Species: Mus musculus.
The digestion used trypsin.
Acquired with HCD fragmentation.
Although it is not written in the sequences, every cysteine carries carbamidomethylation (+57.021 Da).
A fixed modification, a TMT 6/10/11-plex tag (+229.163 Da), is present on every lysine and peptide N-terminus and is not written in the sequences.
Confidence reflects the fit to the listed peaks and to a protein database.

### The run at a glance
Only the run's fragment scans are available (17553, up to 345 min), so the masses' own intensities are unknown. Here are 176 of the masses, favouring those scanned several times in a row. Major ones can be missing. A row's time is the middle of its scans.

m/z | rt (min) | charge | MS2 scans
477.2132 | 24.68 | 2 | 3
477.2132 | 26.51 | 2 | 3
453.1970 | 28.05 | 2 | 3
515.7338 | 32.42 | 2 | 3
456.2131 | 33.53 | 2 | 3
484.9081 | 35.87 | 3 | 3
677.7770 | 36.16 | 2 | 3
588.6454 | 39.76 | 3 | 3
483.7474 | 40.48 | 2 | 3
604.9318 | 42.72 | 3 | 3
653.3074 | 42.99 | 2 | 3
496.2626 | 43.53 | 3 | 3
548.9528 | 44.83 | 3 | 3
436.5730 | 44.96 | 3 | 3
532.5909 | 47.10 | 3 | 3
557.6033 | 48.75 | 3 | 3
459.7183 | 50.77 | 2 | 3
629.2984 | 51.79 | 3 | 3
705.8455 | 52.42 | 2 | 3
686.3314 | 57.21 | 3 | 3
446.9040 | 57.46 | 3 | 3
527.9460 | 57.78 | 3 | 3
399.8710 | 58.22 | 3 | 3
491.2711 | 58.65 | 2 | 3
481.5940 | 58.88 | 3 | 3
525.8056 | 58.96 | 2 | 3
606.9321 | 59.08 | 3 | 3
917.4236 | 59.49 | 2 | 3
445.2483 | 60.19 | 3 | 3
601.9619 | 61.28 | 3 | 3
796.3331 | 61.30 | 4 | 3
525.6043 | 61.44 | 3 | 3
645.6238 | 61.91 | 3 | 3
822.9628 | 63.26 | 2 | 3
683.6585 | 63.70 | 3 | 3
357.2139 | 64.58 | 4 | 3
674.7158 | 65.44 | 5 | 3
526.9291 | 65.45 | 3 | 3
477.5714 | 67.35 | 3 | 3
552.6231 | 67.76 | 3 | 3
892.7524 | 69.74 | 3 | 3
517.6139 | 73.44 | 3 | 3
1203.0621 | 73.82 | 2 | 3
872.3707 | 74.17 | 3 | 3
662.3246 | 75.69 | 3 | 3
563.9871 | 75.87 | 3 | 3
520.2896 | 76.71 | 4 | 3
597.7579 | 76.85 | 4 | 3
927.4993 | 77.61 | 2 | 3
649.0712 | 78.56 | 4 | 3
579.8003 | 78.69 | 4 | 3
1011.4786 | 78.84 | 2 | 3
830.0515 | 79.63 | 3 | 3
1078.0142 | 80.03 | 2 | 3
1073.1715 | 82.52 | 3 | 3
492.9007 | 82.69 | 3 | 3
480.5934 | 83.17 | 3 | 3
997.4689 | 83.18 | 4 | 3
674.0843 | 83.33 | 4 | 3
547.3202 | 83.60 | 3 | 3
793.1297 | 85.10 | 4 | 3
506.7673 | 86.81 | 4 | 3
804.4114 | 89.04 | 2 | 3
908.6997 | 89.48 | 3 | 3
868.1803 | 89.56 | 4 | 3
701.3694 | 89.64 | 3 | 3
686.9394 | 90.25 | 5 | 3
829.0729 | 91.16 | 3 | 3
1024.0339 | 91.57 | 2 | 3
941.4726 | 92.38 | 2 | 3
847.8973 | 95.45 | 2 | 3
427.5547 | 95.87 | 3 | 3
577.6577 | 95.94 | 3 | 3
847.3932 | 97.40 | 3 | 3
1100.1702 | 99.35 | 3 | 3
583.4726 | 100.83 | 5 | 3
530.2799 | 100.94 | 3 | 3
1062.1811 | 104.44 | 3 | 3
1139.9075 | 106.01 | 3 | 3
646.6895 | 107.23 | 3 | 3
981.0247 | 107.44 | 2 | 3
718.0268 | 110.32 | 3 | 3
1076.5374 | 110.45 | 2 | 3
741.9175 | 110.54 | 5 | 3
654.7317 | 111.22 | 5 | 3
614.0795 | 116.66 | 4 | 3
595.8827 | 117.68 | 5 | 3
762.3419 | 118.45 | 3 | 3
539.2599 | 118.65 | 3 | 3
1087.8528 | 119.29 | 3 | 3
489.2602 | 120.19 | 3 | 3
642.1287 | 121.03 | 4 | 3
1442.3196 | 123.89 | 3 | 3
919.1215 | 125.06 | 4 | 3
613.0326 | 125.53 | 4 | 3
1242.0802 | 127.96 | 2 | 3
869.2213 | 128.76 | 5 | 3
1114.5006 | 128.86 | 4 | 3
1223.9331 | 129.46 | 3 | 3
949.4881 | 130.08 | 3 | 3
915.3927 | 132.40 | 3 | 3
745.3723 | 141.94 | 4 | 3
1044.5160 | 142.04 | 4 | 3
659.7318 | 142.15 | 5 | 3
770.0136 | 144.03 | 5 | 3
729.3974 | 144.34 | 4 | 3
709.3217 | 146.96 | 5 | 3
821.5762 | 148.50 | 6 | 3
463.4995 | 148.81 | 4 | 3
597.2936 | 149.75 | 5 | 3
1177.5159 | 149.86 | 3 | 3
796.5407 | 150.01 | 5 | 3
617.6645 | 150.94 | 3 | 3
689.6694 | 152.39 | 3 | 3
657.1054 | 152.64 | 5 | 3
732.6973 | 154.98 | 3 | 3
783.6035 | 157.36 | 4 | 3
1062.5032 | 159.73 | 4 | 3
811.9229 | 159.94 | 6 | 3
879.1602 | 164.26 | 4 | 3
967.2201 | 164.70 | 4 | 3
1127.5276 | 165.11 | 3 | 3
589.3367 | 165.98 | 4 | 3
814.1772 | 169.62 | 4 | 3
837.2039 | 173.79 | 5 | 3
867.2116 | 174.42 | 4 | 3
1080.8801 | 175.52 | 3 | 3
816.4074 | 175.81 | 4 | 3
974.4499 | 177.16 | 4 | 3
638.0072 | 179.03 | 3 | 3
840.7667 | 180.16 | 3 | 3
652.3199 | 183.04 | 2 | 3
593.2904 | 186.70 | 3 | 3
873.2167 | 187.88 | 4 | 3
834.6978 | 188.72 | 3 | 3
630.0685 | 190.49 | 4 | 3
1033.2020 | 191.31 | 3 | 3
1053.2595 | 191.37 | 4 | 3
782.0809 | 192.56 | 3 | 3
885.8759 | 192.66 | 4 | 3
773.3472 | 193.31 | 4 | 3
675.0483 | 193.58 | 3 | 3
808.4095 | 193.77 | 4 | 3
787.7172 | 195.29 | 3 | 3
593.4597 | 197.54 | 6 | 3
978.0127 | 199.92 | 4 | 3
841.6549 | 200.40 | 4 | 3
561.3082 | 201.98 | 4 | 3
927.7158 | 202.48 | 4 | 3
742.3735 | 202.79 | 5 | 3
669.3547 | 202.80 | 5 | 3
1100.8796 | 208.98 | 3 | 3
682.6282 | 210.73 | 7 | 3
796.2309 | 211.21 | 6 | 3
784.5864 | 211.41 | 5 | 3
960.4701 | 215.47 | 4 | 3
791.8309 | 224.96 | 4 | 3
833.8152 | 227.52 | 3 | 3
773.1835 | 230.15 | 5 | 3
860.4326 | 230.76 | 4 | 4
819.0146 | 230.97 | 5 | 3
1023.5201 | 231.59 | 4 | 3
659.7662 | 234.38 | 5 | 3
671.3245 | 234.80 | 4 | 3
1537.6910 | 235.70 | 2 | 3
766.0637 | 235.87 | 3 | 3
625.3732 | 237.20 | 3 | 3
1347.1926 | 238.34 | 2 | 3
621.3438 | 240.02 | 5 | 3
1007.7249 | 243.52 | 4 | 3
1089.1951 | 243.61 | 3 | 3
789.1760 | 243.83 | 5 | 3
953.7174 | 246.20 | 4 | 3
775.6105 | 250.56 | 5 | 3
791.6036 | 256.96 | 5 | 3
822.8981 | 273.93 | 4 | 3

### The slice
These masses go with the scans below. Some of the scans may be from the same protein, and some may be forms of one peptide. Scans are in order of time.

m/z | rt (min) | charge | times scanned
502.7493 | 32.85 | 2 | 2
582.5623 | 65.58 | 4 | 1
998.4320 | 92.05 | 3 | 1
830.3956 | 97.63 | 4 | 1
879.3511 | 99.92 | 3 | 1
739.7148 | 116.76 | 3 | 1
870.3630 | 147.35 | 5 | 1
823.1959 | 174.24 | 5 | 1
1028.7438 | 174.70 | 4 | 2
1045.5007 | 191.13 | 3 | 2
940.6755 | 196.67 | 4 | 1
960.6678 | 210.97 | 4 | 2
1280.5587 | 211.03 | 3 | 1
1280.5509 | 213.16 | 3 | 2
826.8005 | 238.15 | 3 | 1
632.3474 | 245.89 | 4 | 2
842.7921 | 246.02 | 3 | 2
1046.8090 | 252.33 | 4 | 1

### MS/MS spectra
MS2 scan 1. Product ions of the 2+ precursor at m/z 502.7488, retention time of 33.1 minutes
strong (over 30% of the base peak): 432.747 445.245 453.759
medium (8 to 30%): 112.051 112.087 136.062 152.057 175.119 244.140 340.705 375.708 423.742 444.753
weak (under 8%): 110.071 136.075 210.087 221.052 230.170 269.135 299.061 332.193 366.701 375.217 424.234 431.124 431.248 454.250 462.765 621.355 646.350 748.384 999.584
Call: none found

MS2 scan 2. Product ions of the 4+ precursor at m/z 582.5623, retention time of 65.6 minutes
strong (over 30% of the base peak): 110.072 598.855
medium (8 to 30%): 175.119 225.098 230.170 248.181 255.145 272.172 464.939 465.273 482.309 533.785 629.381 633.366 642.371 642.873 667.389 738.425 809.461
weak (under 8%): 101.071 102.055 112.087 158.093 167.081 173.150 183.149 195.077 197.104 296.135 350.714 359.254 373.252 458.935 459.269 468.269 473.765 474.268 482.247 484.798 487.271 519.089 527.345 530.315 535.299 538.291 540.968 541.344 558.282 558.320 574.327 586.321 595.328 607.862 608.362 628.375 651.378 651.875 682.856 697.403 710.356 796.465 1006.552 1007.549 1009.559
Call: GTKPGS(+79.97)LDSHAAGQPLPR
Chance of being right: 0.95
From: 1-phosphatidylinositol 4,5-bisphosphate phosphodiesterase eta-2 (Plch2, A2AP18)
Annotated peaks:
101.071	imm Q
110.072	imm H
112.087	imm R-17
158.093	y1-17
175.119	y1
197.104	int SH-28
225.098	int SH
230.170	cleaved tag
255.145	y2-17
272.172	y2
296.135	int SHA
373.252	b3^2+
473.765	y9^2+
482.309	y4
484.798	b6-98^2+
533.785	b6^2+
541.344	b7-98^2+
598.855	b8-98^2+
642.371	b9-98^2+
642.873	b9-98^2+ isotope
667.389	y6
738.425	y7
809.461	y8

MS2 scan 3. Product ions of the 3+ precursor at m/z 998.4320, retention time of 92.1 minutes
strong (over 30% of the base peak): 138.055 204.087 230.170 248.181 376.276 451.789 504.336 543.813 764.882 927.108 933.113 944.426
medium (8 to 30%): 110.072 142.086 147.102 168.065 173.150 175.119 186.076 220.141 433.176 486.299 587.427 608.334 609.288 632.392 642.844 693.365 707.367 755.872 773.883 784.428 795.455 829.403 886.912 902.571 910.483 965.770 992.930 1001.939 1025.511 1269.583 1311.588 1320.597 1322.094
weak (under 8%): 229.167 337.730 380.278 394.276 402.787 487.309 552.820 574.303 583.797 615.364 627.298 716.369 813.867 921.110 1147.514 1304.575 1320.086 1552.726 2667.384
Call: KSLDS(+79.97)DES(+79.97)EDEDDDYQQK
Chance of being right: 0.99
From: 28 kDa heat- and acid-stable phosphoprotein (Pdap1, Q3UHX2)
Annotated peaks:
230.170	cleaved tag
337.730	b2^2+
376.276	y1
394.276	b3^2+
451.789	b4^2+
486.299	b5-98^2+
487.309	y2-17
504.336	y2
543.813	b6-98^2+
583.797	b6-18^2+
587.427	b1
608.334	b7-98^2+
615.364	y3-17
632.392	y3
795.455	y4
813.867	b10-98^2+
902.571	b4
910.483	y5
965.770	precursor-98^3+
1025.511	y6
1269.583	y8

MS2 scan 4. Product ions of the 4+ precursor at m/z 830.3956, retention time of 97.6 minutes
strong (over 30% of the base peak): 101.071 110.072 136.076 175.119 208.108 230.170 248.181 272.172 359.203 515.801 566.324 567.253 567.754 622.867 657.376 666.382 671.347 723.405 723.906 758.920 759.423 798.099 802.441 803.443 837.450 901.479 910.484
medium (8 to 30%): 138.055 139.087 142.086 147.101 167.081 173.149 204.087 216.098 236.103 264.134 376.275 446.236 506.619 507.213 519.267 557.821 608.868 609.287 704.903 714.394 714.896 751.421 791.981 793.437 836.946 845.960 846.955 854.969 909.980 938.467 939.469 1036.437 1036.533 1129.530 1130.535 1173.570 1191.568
Call: KQAEDTISNASSQLSS(+79.97)PPTS(+79.97)PQSSPR
Chance of being right: 0.75
Alternative assignments: KQAEDTISNASSQLS(+79.97)SPPTS(+79.97)PQSSPR (prob. 0.15); KQAEDTISNASSQLSS(+79.97)PPT(+79.97)SPQSSPR (prob. 0.05)
From: Rap guanine nucleotide exchange factor 2 (Rapgef2, Q8CHG7)
Annotated peaks for the leading candidate:
101.071	imm Q
175.119	y1
216.098	int SQ
230.170	cleaved tag
272.172	y2
359.203	y3
446.236	y4
515.801	b5^2+
566.324	b6^2+
567.253	y10^2+
567.754	y10^2+ isotope
622.867	b7^2+
657.376	b8-18^2+
666.382	b8^2+
671.347	y6
714.394	b9-18^2+
714.896	b9-17^2+
723.405	b9^2+
723.906	b9^2+ isotope
758.920	b10^2+
759.423	b10^2+ isotope
793.437	b11-18^2+
802.441	b11^2+
836.946	b12-18^2+
845.960	b12^2+
909.980	b13^2+
910.484	b13^2+ isotope
938.467	y9-98
1036.437	y9

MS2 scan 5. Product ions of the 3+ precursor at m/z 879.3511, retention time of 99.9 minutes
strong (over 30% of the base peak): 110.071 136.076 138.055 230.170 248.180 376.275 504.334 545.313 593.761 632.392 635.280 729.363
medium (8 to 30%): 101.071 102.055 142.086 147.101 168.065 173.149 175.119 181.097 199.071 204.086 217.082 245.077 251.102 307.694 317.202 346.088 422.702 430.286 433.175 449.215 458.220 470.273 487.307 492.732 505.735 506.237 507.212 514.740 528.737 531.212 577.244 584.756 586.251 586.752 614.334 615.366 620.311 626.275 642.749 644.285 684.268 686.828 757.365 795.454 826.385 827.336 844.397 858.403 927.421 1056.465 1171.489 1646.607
Relative to scan 3, the neutral mass is about 357.24 Da lighter. Recurring here: scan 3's y1, y2, y3 and y4.
Call: SLDS(+79.97)DES(+79.97)EDEDDDYQQK
Chance of being right: 0.99
From: 28 kDa heat- and acid-stable phosphoprotein (Pdap1, Q3UHX2)
Annotated peaks:
101.071	imm Q
102.055	imm E
136.076	imm Y
230.170	cleaved tag
317.202	b1
346.088	int DDD
376.275	y1
430.286	b2
487.307	y2-17
504.334	y2
545.313	b3
614.334	b4-98
615.366	y3-17
632.392	y3
729.363	b5-98
795.454	y4
827.336	b5
858.403	b6-98

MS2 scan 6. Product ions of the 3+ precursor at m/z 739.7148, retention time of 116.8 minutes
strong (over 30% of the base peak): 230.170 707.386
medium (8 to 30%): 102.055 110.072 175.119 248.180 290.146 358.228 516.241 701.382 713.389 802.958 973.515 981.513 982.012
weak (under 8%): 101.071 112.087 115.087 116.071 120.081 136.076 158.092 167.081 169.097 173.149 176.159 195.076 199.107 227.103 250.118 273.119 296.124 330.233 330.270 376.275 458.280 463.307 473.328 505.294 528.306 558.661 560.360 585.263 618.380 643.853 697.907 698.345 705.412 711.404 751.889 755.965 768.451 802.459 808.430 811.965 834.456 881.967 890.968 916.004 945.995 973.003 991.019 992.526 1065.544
Call: QFLSETEKLS(+79.97)PEDR
Chance of being right: 0.99
From: Ubiquitin carboxyl-terminal hydrolase isozyme L1 (Uchl1, Q9R0P9)
Annotated peaks:
101.071	imm Q
102.055	imm E
112.087	imm R-17
120.081	imm F
158.092	y1-17
175.119	y1
230.170	cleaved tag
273.119	y2-17
290.146	y2
330.233	a1
358.228	b1
505.294	b2
516.241	y4
528.306	y7-98^2+
585.263	y5-98
618.380	b3
698.345	y6-98
705.412	b4
711.404	b8^2+
802.459	b10-98^2+
834.456	b5
890.968	b11-18^2+

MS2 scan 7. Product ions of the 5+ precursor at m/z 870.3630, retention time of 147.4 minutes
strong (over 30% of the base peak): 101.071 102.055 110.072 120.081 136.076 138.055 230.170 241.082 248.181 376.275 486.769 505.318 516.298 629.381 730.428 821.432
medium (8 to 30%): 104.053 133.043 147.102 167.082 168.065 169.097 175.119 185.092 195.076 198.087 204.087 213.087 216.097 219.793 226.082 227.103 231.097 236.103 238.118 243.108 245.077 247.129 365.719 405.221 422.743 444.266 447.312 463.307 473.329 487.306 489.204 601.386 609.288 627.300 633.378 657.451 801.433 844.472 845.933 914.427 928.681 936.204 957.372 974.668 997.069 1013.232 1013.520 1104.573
Call: AASGITNQMS(+79.97)IDELSPCEEEAPSS(+79.97)PAEDEHNQNGNLD with an M+2 precursor
Chance of being right: 0.15
Alternative assignments: AASGITNQMSIDELS(+79.97)PCEEEAPSS(+79.97)PAEDEHNQNGNLD with an M+2 precursor (prob. 0.15); AASGITNQMS(+79.97)IDELS(+79.97)PCEEEAPSSPAEDEHNQNGNLD with an M+2 precursor (prob. 0.10)
From: Dual specificity calcium/calmodulin-dependent 3',5'-cyclic nucleotide phosphodiesterase 1B (Pde1b, Q01065), if the peptide is right
Annotated peaks for the leading candidate:
101.071	imm Q
102.055	imm E
104.053	imm M
110.072	imm H
133.043	imm C(cam)
198.087	int ASG-18
216.097	int ASG
230.170	cleaved tag
247.129	y2
516.298	b4
601.386	a5
629.381	b5
730.428	b6
844.472	b7

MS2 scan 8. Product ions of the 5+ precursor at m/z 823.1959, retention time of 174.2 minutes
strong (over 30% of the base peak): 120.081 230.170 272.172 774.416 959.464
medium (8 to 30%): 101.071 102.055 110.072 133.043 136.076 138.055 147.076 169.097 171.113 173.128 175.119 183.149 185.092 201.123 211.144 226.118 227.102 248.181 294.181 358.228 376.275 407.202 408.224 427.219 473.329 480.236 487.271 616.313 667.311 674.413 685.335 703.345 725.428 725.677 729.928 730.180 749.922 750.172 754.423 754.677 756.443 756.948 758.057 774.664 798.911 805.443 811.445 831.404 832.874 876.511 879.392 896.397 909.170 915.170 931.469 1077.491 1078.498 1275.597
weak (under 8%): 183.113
Call: QEESQQPLTDLSPAGVTVLGAFGDS(+79.97)PTPTPDHEEPR
Chance of being right: 0.65
Alternative assignments: QEESQQPLTDLS(+79.97)PAGVTVLGAFGDSPTPTPDHEEPR (prob. 0.15)
From: PILR alpha-associated neural protein (Pianp, Q6P1B3), if the peptide is right
Annotated peaks for the leading candidate:
101.071	imm Q
102.055	imm E
110.072	imm H
120.081	imm F
175.119	y1
226.118	int PAG
230.170	cleaved tag
272.172	y2
358.228	b1
427.219	int PLTD
487.271	b2
616.313	b3
667.311	y5
685.335	b4-18
703.345	b4
831.404	b5
879.392	y7
896.397	y17-98^2+
931.469	a6
959.464	b6
1077.491	y9
1078.498	y9 isotope
1275.597	y11

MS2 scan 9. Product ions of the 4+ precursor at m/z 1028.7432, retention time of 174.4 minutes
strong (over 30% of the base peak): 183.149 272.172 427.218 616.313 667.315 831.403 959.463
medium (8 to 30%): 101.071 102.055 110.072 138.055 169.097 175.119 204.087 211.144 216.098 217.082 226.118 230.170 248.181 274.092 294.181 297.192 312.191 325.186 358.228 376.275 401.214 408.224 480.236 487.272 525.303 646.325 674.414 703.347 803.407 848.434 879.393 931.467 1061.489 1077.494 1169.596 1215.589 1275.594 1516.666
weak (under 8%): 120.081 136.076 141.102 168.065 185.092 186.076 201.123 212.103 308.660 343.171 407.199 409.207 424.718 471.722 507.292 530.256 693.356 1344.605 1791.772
Call: QEESQQPLTDLSPAGVTVLGAFGDS(+79.97)PTPTPDHEEPR
Chance of being right: 0.95
From: PILR alpha-associated neural protein (Pianp, Q6P1B3)
Annotated peaks:
101.071	imm Q
102.055	imm E
110.072	imm H
120.081	imm F
141.102	int PA-28
169.097	int PA
175.119	y1
183.149	int PL-28
185.092	int SP
201.123	int LS
211.144	int PL
216.098	int SQ
217.082	int ES
226.118	int QP
230.170	cleaved tag
272.172	y2
294.181	int PLT-18
312.191	int PLT
325.186	int PAGV
358.228	b1
401.214	y3
427.218	int PLTD
487.272	b2
525.303	int PAGVTV
530.256	y4
616.313	b3
667.315	y5
703.347	b4
803.407	a5
831.403	b5
879.393	y7
931.467	a6
959.463	b6
1077.494	y9
1169.596	b8
1275.594	y11
1344.605	y12-98
1516.666	y14-98

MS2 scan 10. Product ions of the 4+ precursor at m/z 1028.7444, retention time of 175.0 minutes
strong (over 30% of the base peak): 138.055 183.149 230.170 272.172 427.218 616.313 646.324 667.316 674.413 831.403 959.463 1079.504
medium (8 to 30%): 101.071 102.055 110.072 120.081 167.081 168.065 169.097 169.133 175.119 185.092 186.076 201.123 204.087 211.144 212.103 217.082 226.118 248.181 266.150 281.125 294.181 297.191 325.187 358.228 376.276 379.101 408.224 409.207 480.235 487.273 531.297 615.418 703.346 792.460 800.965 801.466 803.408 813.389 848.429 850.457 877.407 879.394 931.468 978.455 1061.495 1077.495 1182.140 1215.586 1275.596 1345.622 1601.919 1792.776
The same precursor as scan 9. A modification may sit on another residue here, which would move the fragments between the two sites. The peaks in common include that scan's b5, b6, y1, y2, y5, y7, y9 and y11.
Call: QEESQQPLTDLS(+79.97)PAGVTVLGAFGDSPTPTPDHEEPR
Chance of being right: 0.60
Alternative assignments: QEESQQPLT(+79.97)DLSPAGVTVLGAFGDSPTPTPDHEEPR (prob. 0.15); QEESQQPLTDLSPAGVT(+79.97)VLGAFGDSPTPTPDHEEPR (prob. 0.05); QEESQQPLTDLSPAGVTVLGAFGDS(+79.97)PTPTPDHEEPR (prob. 0.05)
From: PILR alpha-associated neural protein (Pianp, Q6P1B3)
Annotated peaks for the leading candidate:
101.071	imm Q
102.055	imm E
110.072	imm H
120.081	imm F
175.119	y1
226.118	int PAG
230.170	cleaved tag
272.172	y2
325.187	int PAGV
358.228	b1
427.218	int PLTD
487.273	b2
616.313	b3
667.316	y5
703.346	b4
803.408	a5
813.389	b5-18
831.403	b5
879.394	y7
931.468	a6
959.463	b6
1077.495	y9
1215.586	y24-17^2+
1275.596	y11
1792.776	y17-17

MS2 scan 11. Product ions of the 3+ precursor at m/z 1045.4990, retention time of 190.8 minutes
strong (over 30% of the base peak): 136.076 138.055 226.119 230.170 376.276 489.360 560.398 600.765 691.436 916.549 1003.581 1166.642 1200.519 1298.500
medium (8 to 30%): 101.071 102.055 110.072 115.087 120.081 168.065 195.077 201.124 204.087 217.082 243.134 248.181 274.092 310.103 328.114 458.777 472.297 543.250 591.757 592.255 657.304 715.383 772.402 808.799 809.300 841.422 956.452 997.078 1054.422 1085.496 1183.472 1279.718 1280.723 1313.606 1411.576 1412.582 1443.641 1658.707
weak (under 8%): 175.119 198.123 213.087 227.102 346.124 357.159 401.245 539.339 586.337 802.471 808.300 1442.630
Call: LENEGS(+79.97)DEDIETDVLYSPQMALK
Chance of being right: 0.99
From: Protein O-GlcNAcase (Oga, Q9EQQ9)
Annotated peaks:
101.071	imm Q
102.055	imm E
136.076	imm Y
198.123	int PQ-28
217.082	int TD
226.119	int PQ
230.170	cleaved tag
243.134	int IE
328.114	int ETD-18
346.124	int ETD
357.159	int PQM
376.276	y1
458.777	y6^2+
472.297	b2
489.360	y2
560.398	y3
586.337	b3
691.436	y4
715.383	b4
772.402	b5
802.471	y5-17
841.422	b6-98
916.549	y6
956.452	b7-98
1003.581	y7
1054.422	b7
1085.496	b8-98
1166.642	y8
1183.472	b8
1200.519	b9-98
1279.718	y9
1280.723	y9 isotope
1298.500	b9
1313.606	b10-98
1411.576	b10
1412.582	b10 isotope
1658.707	b13-98

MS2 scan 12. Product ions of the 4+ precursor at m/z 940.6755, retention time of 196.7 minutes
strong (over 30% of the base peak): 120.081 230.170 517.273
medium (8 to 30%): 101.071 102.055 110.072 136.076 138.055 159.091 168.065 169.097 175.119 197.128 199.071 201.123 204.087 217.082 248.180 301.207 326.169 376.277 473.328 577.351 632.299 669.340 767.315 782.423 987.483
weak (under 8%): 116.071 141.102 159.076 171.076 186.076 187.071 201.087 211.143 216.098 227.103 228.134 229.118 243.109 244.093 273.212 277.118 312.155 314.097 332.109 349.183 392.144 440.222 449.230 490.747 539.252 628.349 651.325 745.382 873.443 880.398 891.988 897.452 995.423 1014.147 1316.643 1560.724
Call: APS(+79.97)SDLDTDAEGDDFELLDQSELNQLDPASSR
Chance of being right: 0.45
Alternative assignments: APSS(+79.97)DLDTDAEGDDFELLDQSELNQLDPASSR (prob. 0.40)
From: Reticulophagy regulator 3 (Retreg3, Q9CQV4)
Annotated peaks for the leading candidate:
101.071	imm Q
102.055	imm E
120.081	imm F
141.102	int PA-28
159.076	int AS
169.097	int PA
175.119	y1
187.071	int DA
199.071	int DT-18
201.087	int AE
201.123	int DL-28
216.098	int QS
217.082	int DT
228.134	int LN
229.118	int DL
230.170	cleaved tag
243.109	int NQ
244.093	int DQ
273.212	a1
277.118	int FE
301.207	b1
314.097	int DTD-18
326.169	int LDP
332.109	int DTD
349.183	y3
392.144	int DFE
517.273	y5
632.299	y6
669.340	b5-98
745.382	y7
767.315	b5
782.423	b6-98
873.443	y8
880.398	b6
897.452	b7-98
987.483	y9
995.423	b7
1316.643	y12

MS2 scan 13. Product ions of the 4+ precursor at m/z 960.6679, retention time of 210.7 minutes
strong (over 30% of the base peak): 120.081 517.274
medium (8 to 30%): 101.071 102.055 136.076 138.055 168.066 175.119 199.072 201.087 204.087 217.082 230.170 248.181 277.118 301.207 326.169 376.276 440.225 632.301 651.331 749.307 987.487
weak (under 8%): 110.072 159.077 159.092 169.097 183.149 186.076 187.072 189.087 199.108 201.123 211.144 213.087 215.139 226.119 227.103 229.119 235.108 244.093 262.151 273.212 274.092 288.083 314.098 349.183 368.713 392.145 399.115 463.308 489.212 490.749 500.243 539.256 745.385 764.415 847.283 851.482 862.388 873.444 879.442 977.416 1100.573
Call: APS(+79.97)S(+79.97)DLDTDAEGDDFELLDQSELNQLDPASSR
Chance of being right: 0.90
From: Reticulophagy regulator 3 (Retreg3, Q9CQV4)
Annotated peaks:
101.071	imm Q
102.055	imm E
120.081	imm F
175.119	y1
230.170	cleaved tag
262.151	y2
273.212	a1
288.083	int GDD
301.207	b1
326.169	int LDP
349.183	y3
392.145	int DFE
500.243	y5-17
517.274	y5
632.301	y6
745.385	y7
749.307	b5-98
847.283	b5
862.388	b6-98
873.444	y8
977.416	b7-98
987.487	y9
1100.573	y10

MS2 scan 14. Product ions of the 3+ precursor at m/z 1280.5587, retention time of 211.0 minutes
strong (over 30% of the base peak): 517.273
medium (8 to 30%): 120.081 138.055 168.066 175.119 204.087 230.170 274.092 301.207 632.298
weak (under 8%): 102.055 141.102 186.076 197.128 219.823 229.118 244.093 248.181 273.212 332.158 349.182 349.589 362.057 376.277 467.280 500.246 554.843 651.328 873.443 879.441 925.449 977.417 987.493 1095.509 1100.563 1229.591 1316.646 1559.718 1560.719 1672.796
The same neutral mass as scan 13, at another charge and at about the same time. The peaks in common include scan 13's b1, y1, y3, y5, y6, y8, y9 and y10.
Call: APS(+79.97)S(+79.97)DLDTDAEGDDFELLDQSELNQLDPASSR
Chance of being right: 0.85
From: Reticulophagy regulator 3 (Retreg3, Q9CQV4)
Annotated peaks:
102.055	imm E
120.081	imm F
175.119	y1
229.118	int DL
230.170	cleaved tag
244.093	int DQ
273.212	a1
301.207	b1
332.158	y3-17
349.182	y3
467.280	b3-98
500.246	y5-17
517.273	y5
632.298	y6
873.443	y8
977.417	b7-98
987.493	y9
1100.563	y10
1229.591	y11
1316.646	y12
1559.718	y14
1560.719	y14 isotope
1672.796	y15

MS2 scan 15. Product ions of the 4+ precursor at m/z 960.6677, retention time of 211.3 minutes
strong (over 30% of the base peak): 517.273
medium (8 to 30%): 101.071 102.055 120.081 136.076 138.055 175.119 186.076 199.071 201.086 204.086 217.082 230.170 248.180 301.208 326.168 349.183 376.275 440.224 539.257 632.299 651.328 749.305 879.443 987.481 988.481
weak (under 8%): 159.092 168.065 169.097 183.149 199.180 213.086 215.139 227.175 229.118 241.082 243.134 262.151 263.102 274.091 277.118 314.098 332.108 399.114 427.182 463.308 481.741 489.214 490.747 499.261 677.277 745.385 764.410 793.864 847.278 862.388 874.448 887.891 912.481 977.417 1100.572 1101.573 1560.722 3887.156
The same precursor as scan 13. The peaks in common include that scan's y1, y2, y3, y5, y6, y7, y9 and y10.
Call: APS(+79.97)S(+79.97)DLDTDAEGDDFELLDQSELNQLDPASSR
Chance of being right: 0.90
From: Reticulophagy regulator 3 (Retreg3, Q9CQV4)
Annotated peaks:
101.071	imm Q
102.055	imm E
120.081	imm F
169.097	int PA
175.119	y1
199.071	int DT-18
199.180	int LL-28
201.086	int AE
213.086	int DP
215.139	int EL-28
217.082	int DT
227.175	int LL
229.118	int DL
230.170	cleaved tag
243.134	int EL
262.151	y2
263.102	int DF
277.118	int FE
301.208	b1
314.098	int DTD-18
326.168	int LDP
332.108	int DTD
349.183	y3
499.261	y5-18
517.273	y5
632.299	y6
745.385	y7
749.305	b5-98
847.278	b5
862.388	b6-98
977.417	b7-98
987.481	y9
988.481	y9 isotope
1100.572	y10
1101.573	y10 isotope

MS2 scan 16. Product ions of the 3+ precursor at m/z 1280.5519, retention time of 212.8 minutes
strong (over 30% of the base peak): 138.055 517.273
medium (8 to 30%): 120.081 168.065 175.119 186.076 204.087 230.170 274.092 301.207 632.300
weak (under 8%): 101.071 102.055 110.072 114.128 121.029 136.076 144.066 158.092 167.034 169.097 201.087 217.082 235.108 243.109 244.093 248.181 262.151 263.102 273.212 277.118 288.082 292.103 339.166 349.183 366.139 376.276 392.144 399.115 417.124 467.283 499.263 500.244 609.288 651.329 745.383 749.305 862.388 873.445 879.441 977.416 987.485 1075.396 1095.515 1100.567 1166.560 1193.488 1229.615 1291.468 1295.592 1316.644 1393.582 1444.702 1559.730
Same neutral mass as scan 15, at another charge, but 2 min later. The peaks in common include scan 15's y1, y2, y3, y5, y6, y7, y9 and y10.
Call: APS(+79.97)S(+79.97)DLDTDAEGDDFELLDQSELNQLDPASSR
Chance of being right: 0.99
From: Reticulophagy regulator 3 (Retreg3, Q9CQV4)
Annotated peaks:
101.071	imm Q
102.055	imm E
120.081	imm F
158.092	y1-17
169.097	int PA
175.119	y1
201.087	int AE
217.082	int DT
230.170	cleaved tag
235.108	int DF-28
243.109	int NQ
244.093	int DQ
262.151	y2
263.102	int DF
273.212	a1
277.118	int FE
288.082	int GDD
301.207	b1
349.183	y3
392.144	int DFE
417.124	int EGDD
467.283	b3-98
499.263	y5-18
500.244	y5-17
517.273	y5
632.300	y6
745.383	y7
749.305	b5-98
862.388	b6-98
873.445	y8
977.416	b7-98
987.485	y9
1075.396	b7
1100.567	y10
1193.488	b9-98
1229.615	y11
1291.468	b9
1316.644	y12
1393.582	b11-98
1444.702	y13
1559.730	y14

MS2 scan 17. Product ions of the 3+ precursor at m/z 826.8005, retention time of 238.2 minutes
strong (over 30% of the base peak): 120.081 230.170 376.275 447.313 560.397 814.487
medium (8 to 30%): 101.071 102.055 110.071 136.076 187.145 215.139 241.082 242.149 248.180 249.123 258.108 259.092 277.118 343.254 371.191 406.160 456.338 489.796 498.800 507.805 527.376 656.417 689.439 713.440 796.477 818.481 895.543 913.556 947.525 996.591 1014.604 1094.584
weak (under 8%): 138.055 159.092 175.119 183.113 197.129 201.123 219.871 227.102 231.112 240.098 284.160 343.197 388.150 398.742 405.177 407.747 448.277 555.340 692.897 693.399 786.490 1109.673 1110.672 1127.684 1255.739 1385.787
Call: LIAEGTVTLQEFEEEIAK
Chance of being right: 0.99
From: 2-oxoglutarate dehydrogenase-like, mitochondrial (Ogdhl, E9Q7L0)
Annotated peaks:
101.071	imm Q
102.055	imm E
120.081	imm F
183.113	int TV-18
187.145	int TL-28
197.129	int TL-18
201.123	int TV
215.139	int TL
230.170	cleaved tag
240.098	int QE-18
241.082	int EE-18
242.149	int LQ
249.123	int EF-28
258.108	int QE
259.092	int EE
277.118	int EF
343.197	int TLQ
343.254	b1
371.191	int LQE
376.275	y1
388.150	int EFE-18
405.177	int QEF
406.160	int EFE
447.313	y2
456.338	b2
527.376	b3
560.397	y3
656.417	b4
689.439	y4
713.440	b5
786.490	a6
796.477	b6-18
814.487	b6
818.481	y5
895.543	b7-18
913.556	b7
947.525	y6
996.591	b8-18
1014.604	b8
1094.584	y7
1109.673	b9-18
1110.672	b9-18 isotope
1127.684	b9
1255.739	b10

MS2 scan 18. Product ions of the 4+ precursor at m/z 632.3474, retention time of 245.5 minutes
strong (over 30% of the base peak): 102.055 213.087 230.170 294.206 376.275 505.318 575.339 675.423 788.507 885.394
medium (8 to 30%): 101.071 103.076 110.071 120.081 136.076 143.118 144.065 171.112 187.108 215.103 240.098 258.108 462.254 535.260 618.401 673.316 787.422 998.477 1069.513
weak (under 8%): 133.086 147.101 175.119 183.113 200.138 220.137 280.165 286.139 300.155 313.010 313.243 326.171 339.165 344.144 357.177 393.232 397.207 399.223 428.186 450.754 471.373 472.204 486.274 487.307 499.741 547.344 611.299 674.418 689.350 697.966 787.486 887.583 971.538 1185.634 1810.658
Call: YS(+79.97)IPDLAVDVEQVIGLEK
Chance of being right: 0.99
From: Rap guanine nucleotide exchange factor 2 (Rapgef2, Q8CHG7)
Annotated peaks:
101.071	imm Q
102.055	imm E
136.076	imm Y
143.118	int AV-28
171.112	int AV
187.108	int VD-28
213.087	int PD
215.103	int VD
230.170	cleaved tag
240.098	int EQ-18
258.108	int EQ
286.139	int AVD
300.155	int DLA
326.171	int IPD
339.165	int VEQ-18
344.144	int DVE
357.177	int VEQ
376.275	y1
393.232	b1
397.207	int PDLA
399.223	int DLAV
462.254	b2-98
472.204	int DVEQ
487.307	y2-18
505.318	y2
575.339	b3-98
611.299	int PDLAVD
618.401	y3
673.316	b3
675.423	y4
787.422	b5-98
788.507	y5
885.394	b5
887.583	y6
971.538	b7-98
998.477	b6
1069.513	b7
1185.634	b9-98

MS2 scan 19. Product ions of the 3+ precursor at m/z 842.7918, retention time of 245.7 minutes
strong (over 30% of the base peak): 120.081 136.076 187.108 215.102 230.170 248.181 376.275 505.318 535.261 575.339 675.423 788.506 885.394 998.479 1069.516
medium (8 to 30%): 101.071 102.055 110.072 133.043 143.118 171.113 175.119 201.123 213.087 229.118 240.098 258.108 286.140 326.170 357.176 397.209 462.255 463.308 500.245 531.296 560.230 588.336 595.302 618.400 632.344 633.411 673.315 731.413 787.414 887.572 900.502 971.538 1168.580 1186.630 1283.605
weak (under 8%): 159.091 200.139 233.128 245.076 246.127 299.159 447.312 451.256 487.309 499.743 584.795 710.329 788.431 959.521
Same neutral mass as scan 18, in a different charge state and at about the same time. Recurring here: scan 18's b6, b7, y1, y2, y3, y4, y5 and y6.
Call: YS(+79.97)IPDLAVDVEQVIGLEK
Chance of being right: 0.99
From: Rap guanine nucleotide exchange factor 2 (Rapgef2, Q8CHG7)
Annotated peaks:
101.071	imm Q
102.055	imm E
136.076	imm Y
143.118	int AV-28
171.113	int AV
187.108	int VD-28
201.123	int DL-28
213.087	int PD
215.102	int VD
229.118	int DL
230.170	cleaved tag
240.098	int EQ-18
258.108	int EQ
286.140	int AVD
326.170	int IPD
357.176	int VEQ
376.275	y1
397.209	int PDLA
462.255	b2-98
487.309	y2-18
505.318	y2
560.230	b2
575.339	b3-98
618.400	y3
673.315	b3
675.423	y4
787.414	b5-98
788.506	y5
885.394	b5
887.572	y6
900.502	b6-98
971.538	b7-98
998.479	b6
1069.516	b7
1168.580	b8
1283.605	b9

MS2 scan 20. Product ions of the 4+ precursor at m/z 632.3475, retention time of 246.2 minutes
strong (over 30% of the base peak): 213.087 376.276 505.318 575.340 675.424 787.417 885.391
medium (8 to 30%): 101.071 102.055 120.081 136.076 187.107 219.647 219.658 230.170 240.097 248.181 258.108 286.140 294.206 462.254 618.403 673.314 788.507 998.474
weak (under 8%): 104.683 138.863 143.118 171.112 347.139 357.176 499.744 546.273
Same precursor as scan 18. Shared peaks include that scan's b3, b5, b6, y1, y2, y3, y4 and y5.
Call: YS(+79.97)IPDLAVDVEQVIGLEK
Chance of being right: 0.99
From: Rap guanine nucleotide exchange factor 2 (Rapgef2, Q8CHG7)
Annotated peaks:
101.071	imm Q
102.055	imm E
136.076	imm Y
143.118	int AV-28
171.112	int AV
213.087	int PD
230.170	cleaved tag
240.097	int EQ-18
258.108	int EQ
286.140	int AVD
357.176	int VEQ
376.276	y1
462.254	b2-98
505.318	y2
575.340	b3-98
618.403	y3
673.314	b3
675.424	y4
787.417	b5-98
788.507	y5
885.391	b5
998.474	b6

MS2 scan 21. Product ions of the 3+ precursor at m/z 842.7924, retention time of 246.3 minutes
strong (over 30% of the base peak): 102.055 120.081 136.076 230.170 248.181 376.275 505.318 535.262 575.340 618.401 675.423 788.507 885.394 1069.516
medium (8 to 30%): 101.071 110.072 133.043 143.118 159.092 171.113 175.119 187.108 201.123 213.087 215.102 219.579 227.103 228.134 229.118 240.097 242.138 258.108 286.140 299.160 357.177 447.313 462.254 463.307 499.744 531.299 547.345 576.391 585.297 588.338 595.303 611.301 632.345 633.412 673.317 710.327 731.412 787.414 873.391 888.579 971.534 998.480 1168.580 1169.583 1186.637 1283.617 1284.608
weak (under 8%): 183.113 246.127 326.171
The same precursor as scan 19. The peaks in common include that scan's b7, b8, b9, y1, y2, y3, y4 and y5.
Call: YS(+79.97)IPDLAVDVEQVIGLEK
Chance of being right: 0.99
From: Rap guanine nucleotide exchange factor 2 (Rapgef2, Q8CHG7)
Annotated peaks:
101.071	imm Q
102.055	imm E
136.076	imm Y
143.118	int AV-28
171.113	int AV
187.108	int VD-28
201.123	int DL-28
213.087	int PD
215.102	int VD
228.134	int QV
229.118	int DL
230.170	cleaved tag
240.097	int EQ-18
258.108	int EQ
286.140	int AVD
326.171	int IPD
357.177	int VEQ
376.275	y1
462.254	b2-98
505.318	y2
575.340	b3-98
611.301	int PDLAVD
618.401	y3
673.317	b3
675.423	y4
787.414	b5-98
788.507	y5
885.394	b5
971.534	b7-98
998.480	b6
1069.516	b7
1168.580	b8
1169.583	b8 isotope
1283.617	b9

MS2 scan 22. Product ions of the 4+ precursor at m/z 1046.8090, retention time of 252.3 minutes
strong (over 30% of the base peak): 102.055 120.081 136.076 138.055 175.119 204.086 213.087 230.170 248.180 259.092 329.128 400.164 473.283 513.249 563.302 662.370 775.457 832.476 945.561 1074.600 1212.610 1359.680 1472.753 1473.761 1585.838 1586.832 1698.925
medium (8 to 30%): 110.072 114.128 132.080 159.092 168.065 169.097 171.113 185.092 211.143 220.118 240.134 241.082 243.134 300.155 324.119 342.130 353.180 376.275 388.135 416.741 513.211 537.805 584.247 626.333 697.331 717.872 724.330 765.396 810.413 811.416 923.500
Call: FADVLGLEEETLGSVPSPACALLLLFPLTAQHENFR
Chance of being right: 0.90
From: Ubiquitin carboxyl-terminal hydrolase isozyme L1 (Uchl1, Q9R0P9)
Annotated peaks:
102.055	imm E
110.072	imm H
120.081	imm F
169.097	int PA
171.113	int LG
175.119	y1
185.092	int PS
211.143	int PL
230.170	cleaved tag
241.082	int EE-18
243.134	int LE
259.092	int EE
300.155	int GLE
329.128	int PAC
353.180	int PSPA
388.135	int EEE
400.164	int PACA
513.211	int PSPAC
513.249	int PACAL
563.302	b3
584.247	int PSPACA
626.333	int PACALL
662.370	b4
775.457	b5
832.476	b6
945.561	b7
1074.600	b8
1212.610	y10
1359.680	y11
1472.753	y12
1473.761	y12 isotope
1585.838	y13
1586.832	y13 isotope
1698.925	y14

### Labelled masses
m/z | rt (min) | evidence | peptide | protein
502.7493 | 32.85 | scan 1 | no label | -
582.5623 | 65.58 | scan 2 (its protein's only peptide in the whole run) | GTKPGS(+79.97)LDSHAAGQPLPR | Plch2 (rests on one peptide)
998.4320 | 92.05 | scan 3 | KSLDS(+79.97)DES(+79.97)EDEDDDYQQK | Pdap1
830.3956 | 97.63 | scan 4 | KQAEDTISNASSQLSS(+79.97)PPTS(+79.97)PQSSPR (site uncertain) | Rapgef2
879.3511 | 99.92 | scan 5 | SLDS(+79.97)DES(+79.97)EDEDDDYQQK | Pdap1
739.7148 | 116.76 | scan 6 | QFLSETEKLS(+79.97)PEDR | Uchl1
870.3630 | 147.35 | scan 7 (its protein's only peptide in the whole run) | AASGITNQMS(+79.97)IDELSPCEEEAPSS(+79.97)PAEDEHNQNGNLD with an M+2 precursor (only a guess) | Pde1b, if the peptide is right (rests on one peptide)
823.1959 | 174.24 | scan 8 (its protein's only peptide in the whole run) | QEESQQPLTDLSPAGVTVLGAFGDS(+79.97)PTPTPDHEEPR (uncertain) | Pianp, if the peptide is right (rests on one peptide)
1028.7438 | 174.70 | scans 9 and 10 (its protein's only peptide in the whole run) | QEESQQPLTDLSPAGVTVLGAFGDS(+79.97)PTPTPDHEEPR | Pianp (rests on one peptide)
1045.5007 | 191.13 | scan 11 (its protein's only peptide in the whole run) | LENEGS(+79.97)DEDIETDVLYSPQMALK | Oga (rests on one peptide)
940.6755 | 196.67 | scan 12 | APS(+79.97)SDLDTDAEGDDFELLDQSELNQLDPASSR (site uncertain) | Retreg3
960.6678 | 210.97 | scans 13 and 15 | APS(+79.97)S(+79.97)DLDTDAEGDDFELLDQSELNQLDPASSR | Retreg3
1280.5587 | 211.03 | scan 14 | APS(+79.97)S(+79.97)DLDTDAEGDDFELLDQSELNQLDPASSR | Retreg3
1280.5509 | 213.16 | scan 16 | APS(+79.97)S(+79.97)DLDTDAEGDDFELLDQSELNQLDPASSR | Retreg3
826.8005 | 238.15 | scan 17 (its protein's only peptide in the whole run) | LIAEGTVTLQEFEEEIAK | Ogdhl (rests on one peptide)
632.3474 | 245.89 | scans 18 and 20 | YS(+79.97)IPDLAVDVEQVIGLEK | Rapgef2
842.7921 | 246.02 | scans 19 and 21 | YS(+79.97)IPDLAVDVEQVIGLEK | Rapgef2
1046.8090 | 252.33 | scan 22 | FADVLGLEEETLGSVPSPACALLLLFPLTAQHENFR | Uchl1

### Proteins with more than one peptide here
- Scans 3 and 5: 2 peptides of 28 kDa heat- and acid-stable phosphoprotein (Pdap1, Q3UHX2). These scans cover residues 56-73 of its 181 residues.
- Scans 4, 18, 19, 20 and 21: 2 peptides of Rap guanine nucleotide exchange factor 2 (Rapgef2, Q8CHG7). These scans cover residues 500-517 and 1100-1125 of its 1496 residues.
- Scans 6 and 22: 2 peptides of Ubiquitin carboxyl-terminal hydrolase isozyme L1 (Uchl1, Q9R0P9). These scans cover residues 28-63 and 116-129 of its 223 residues.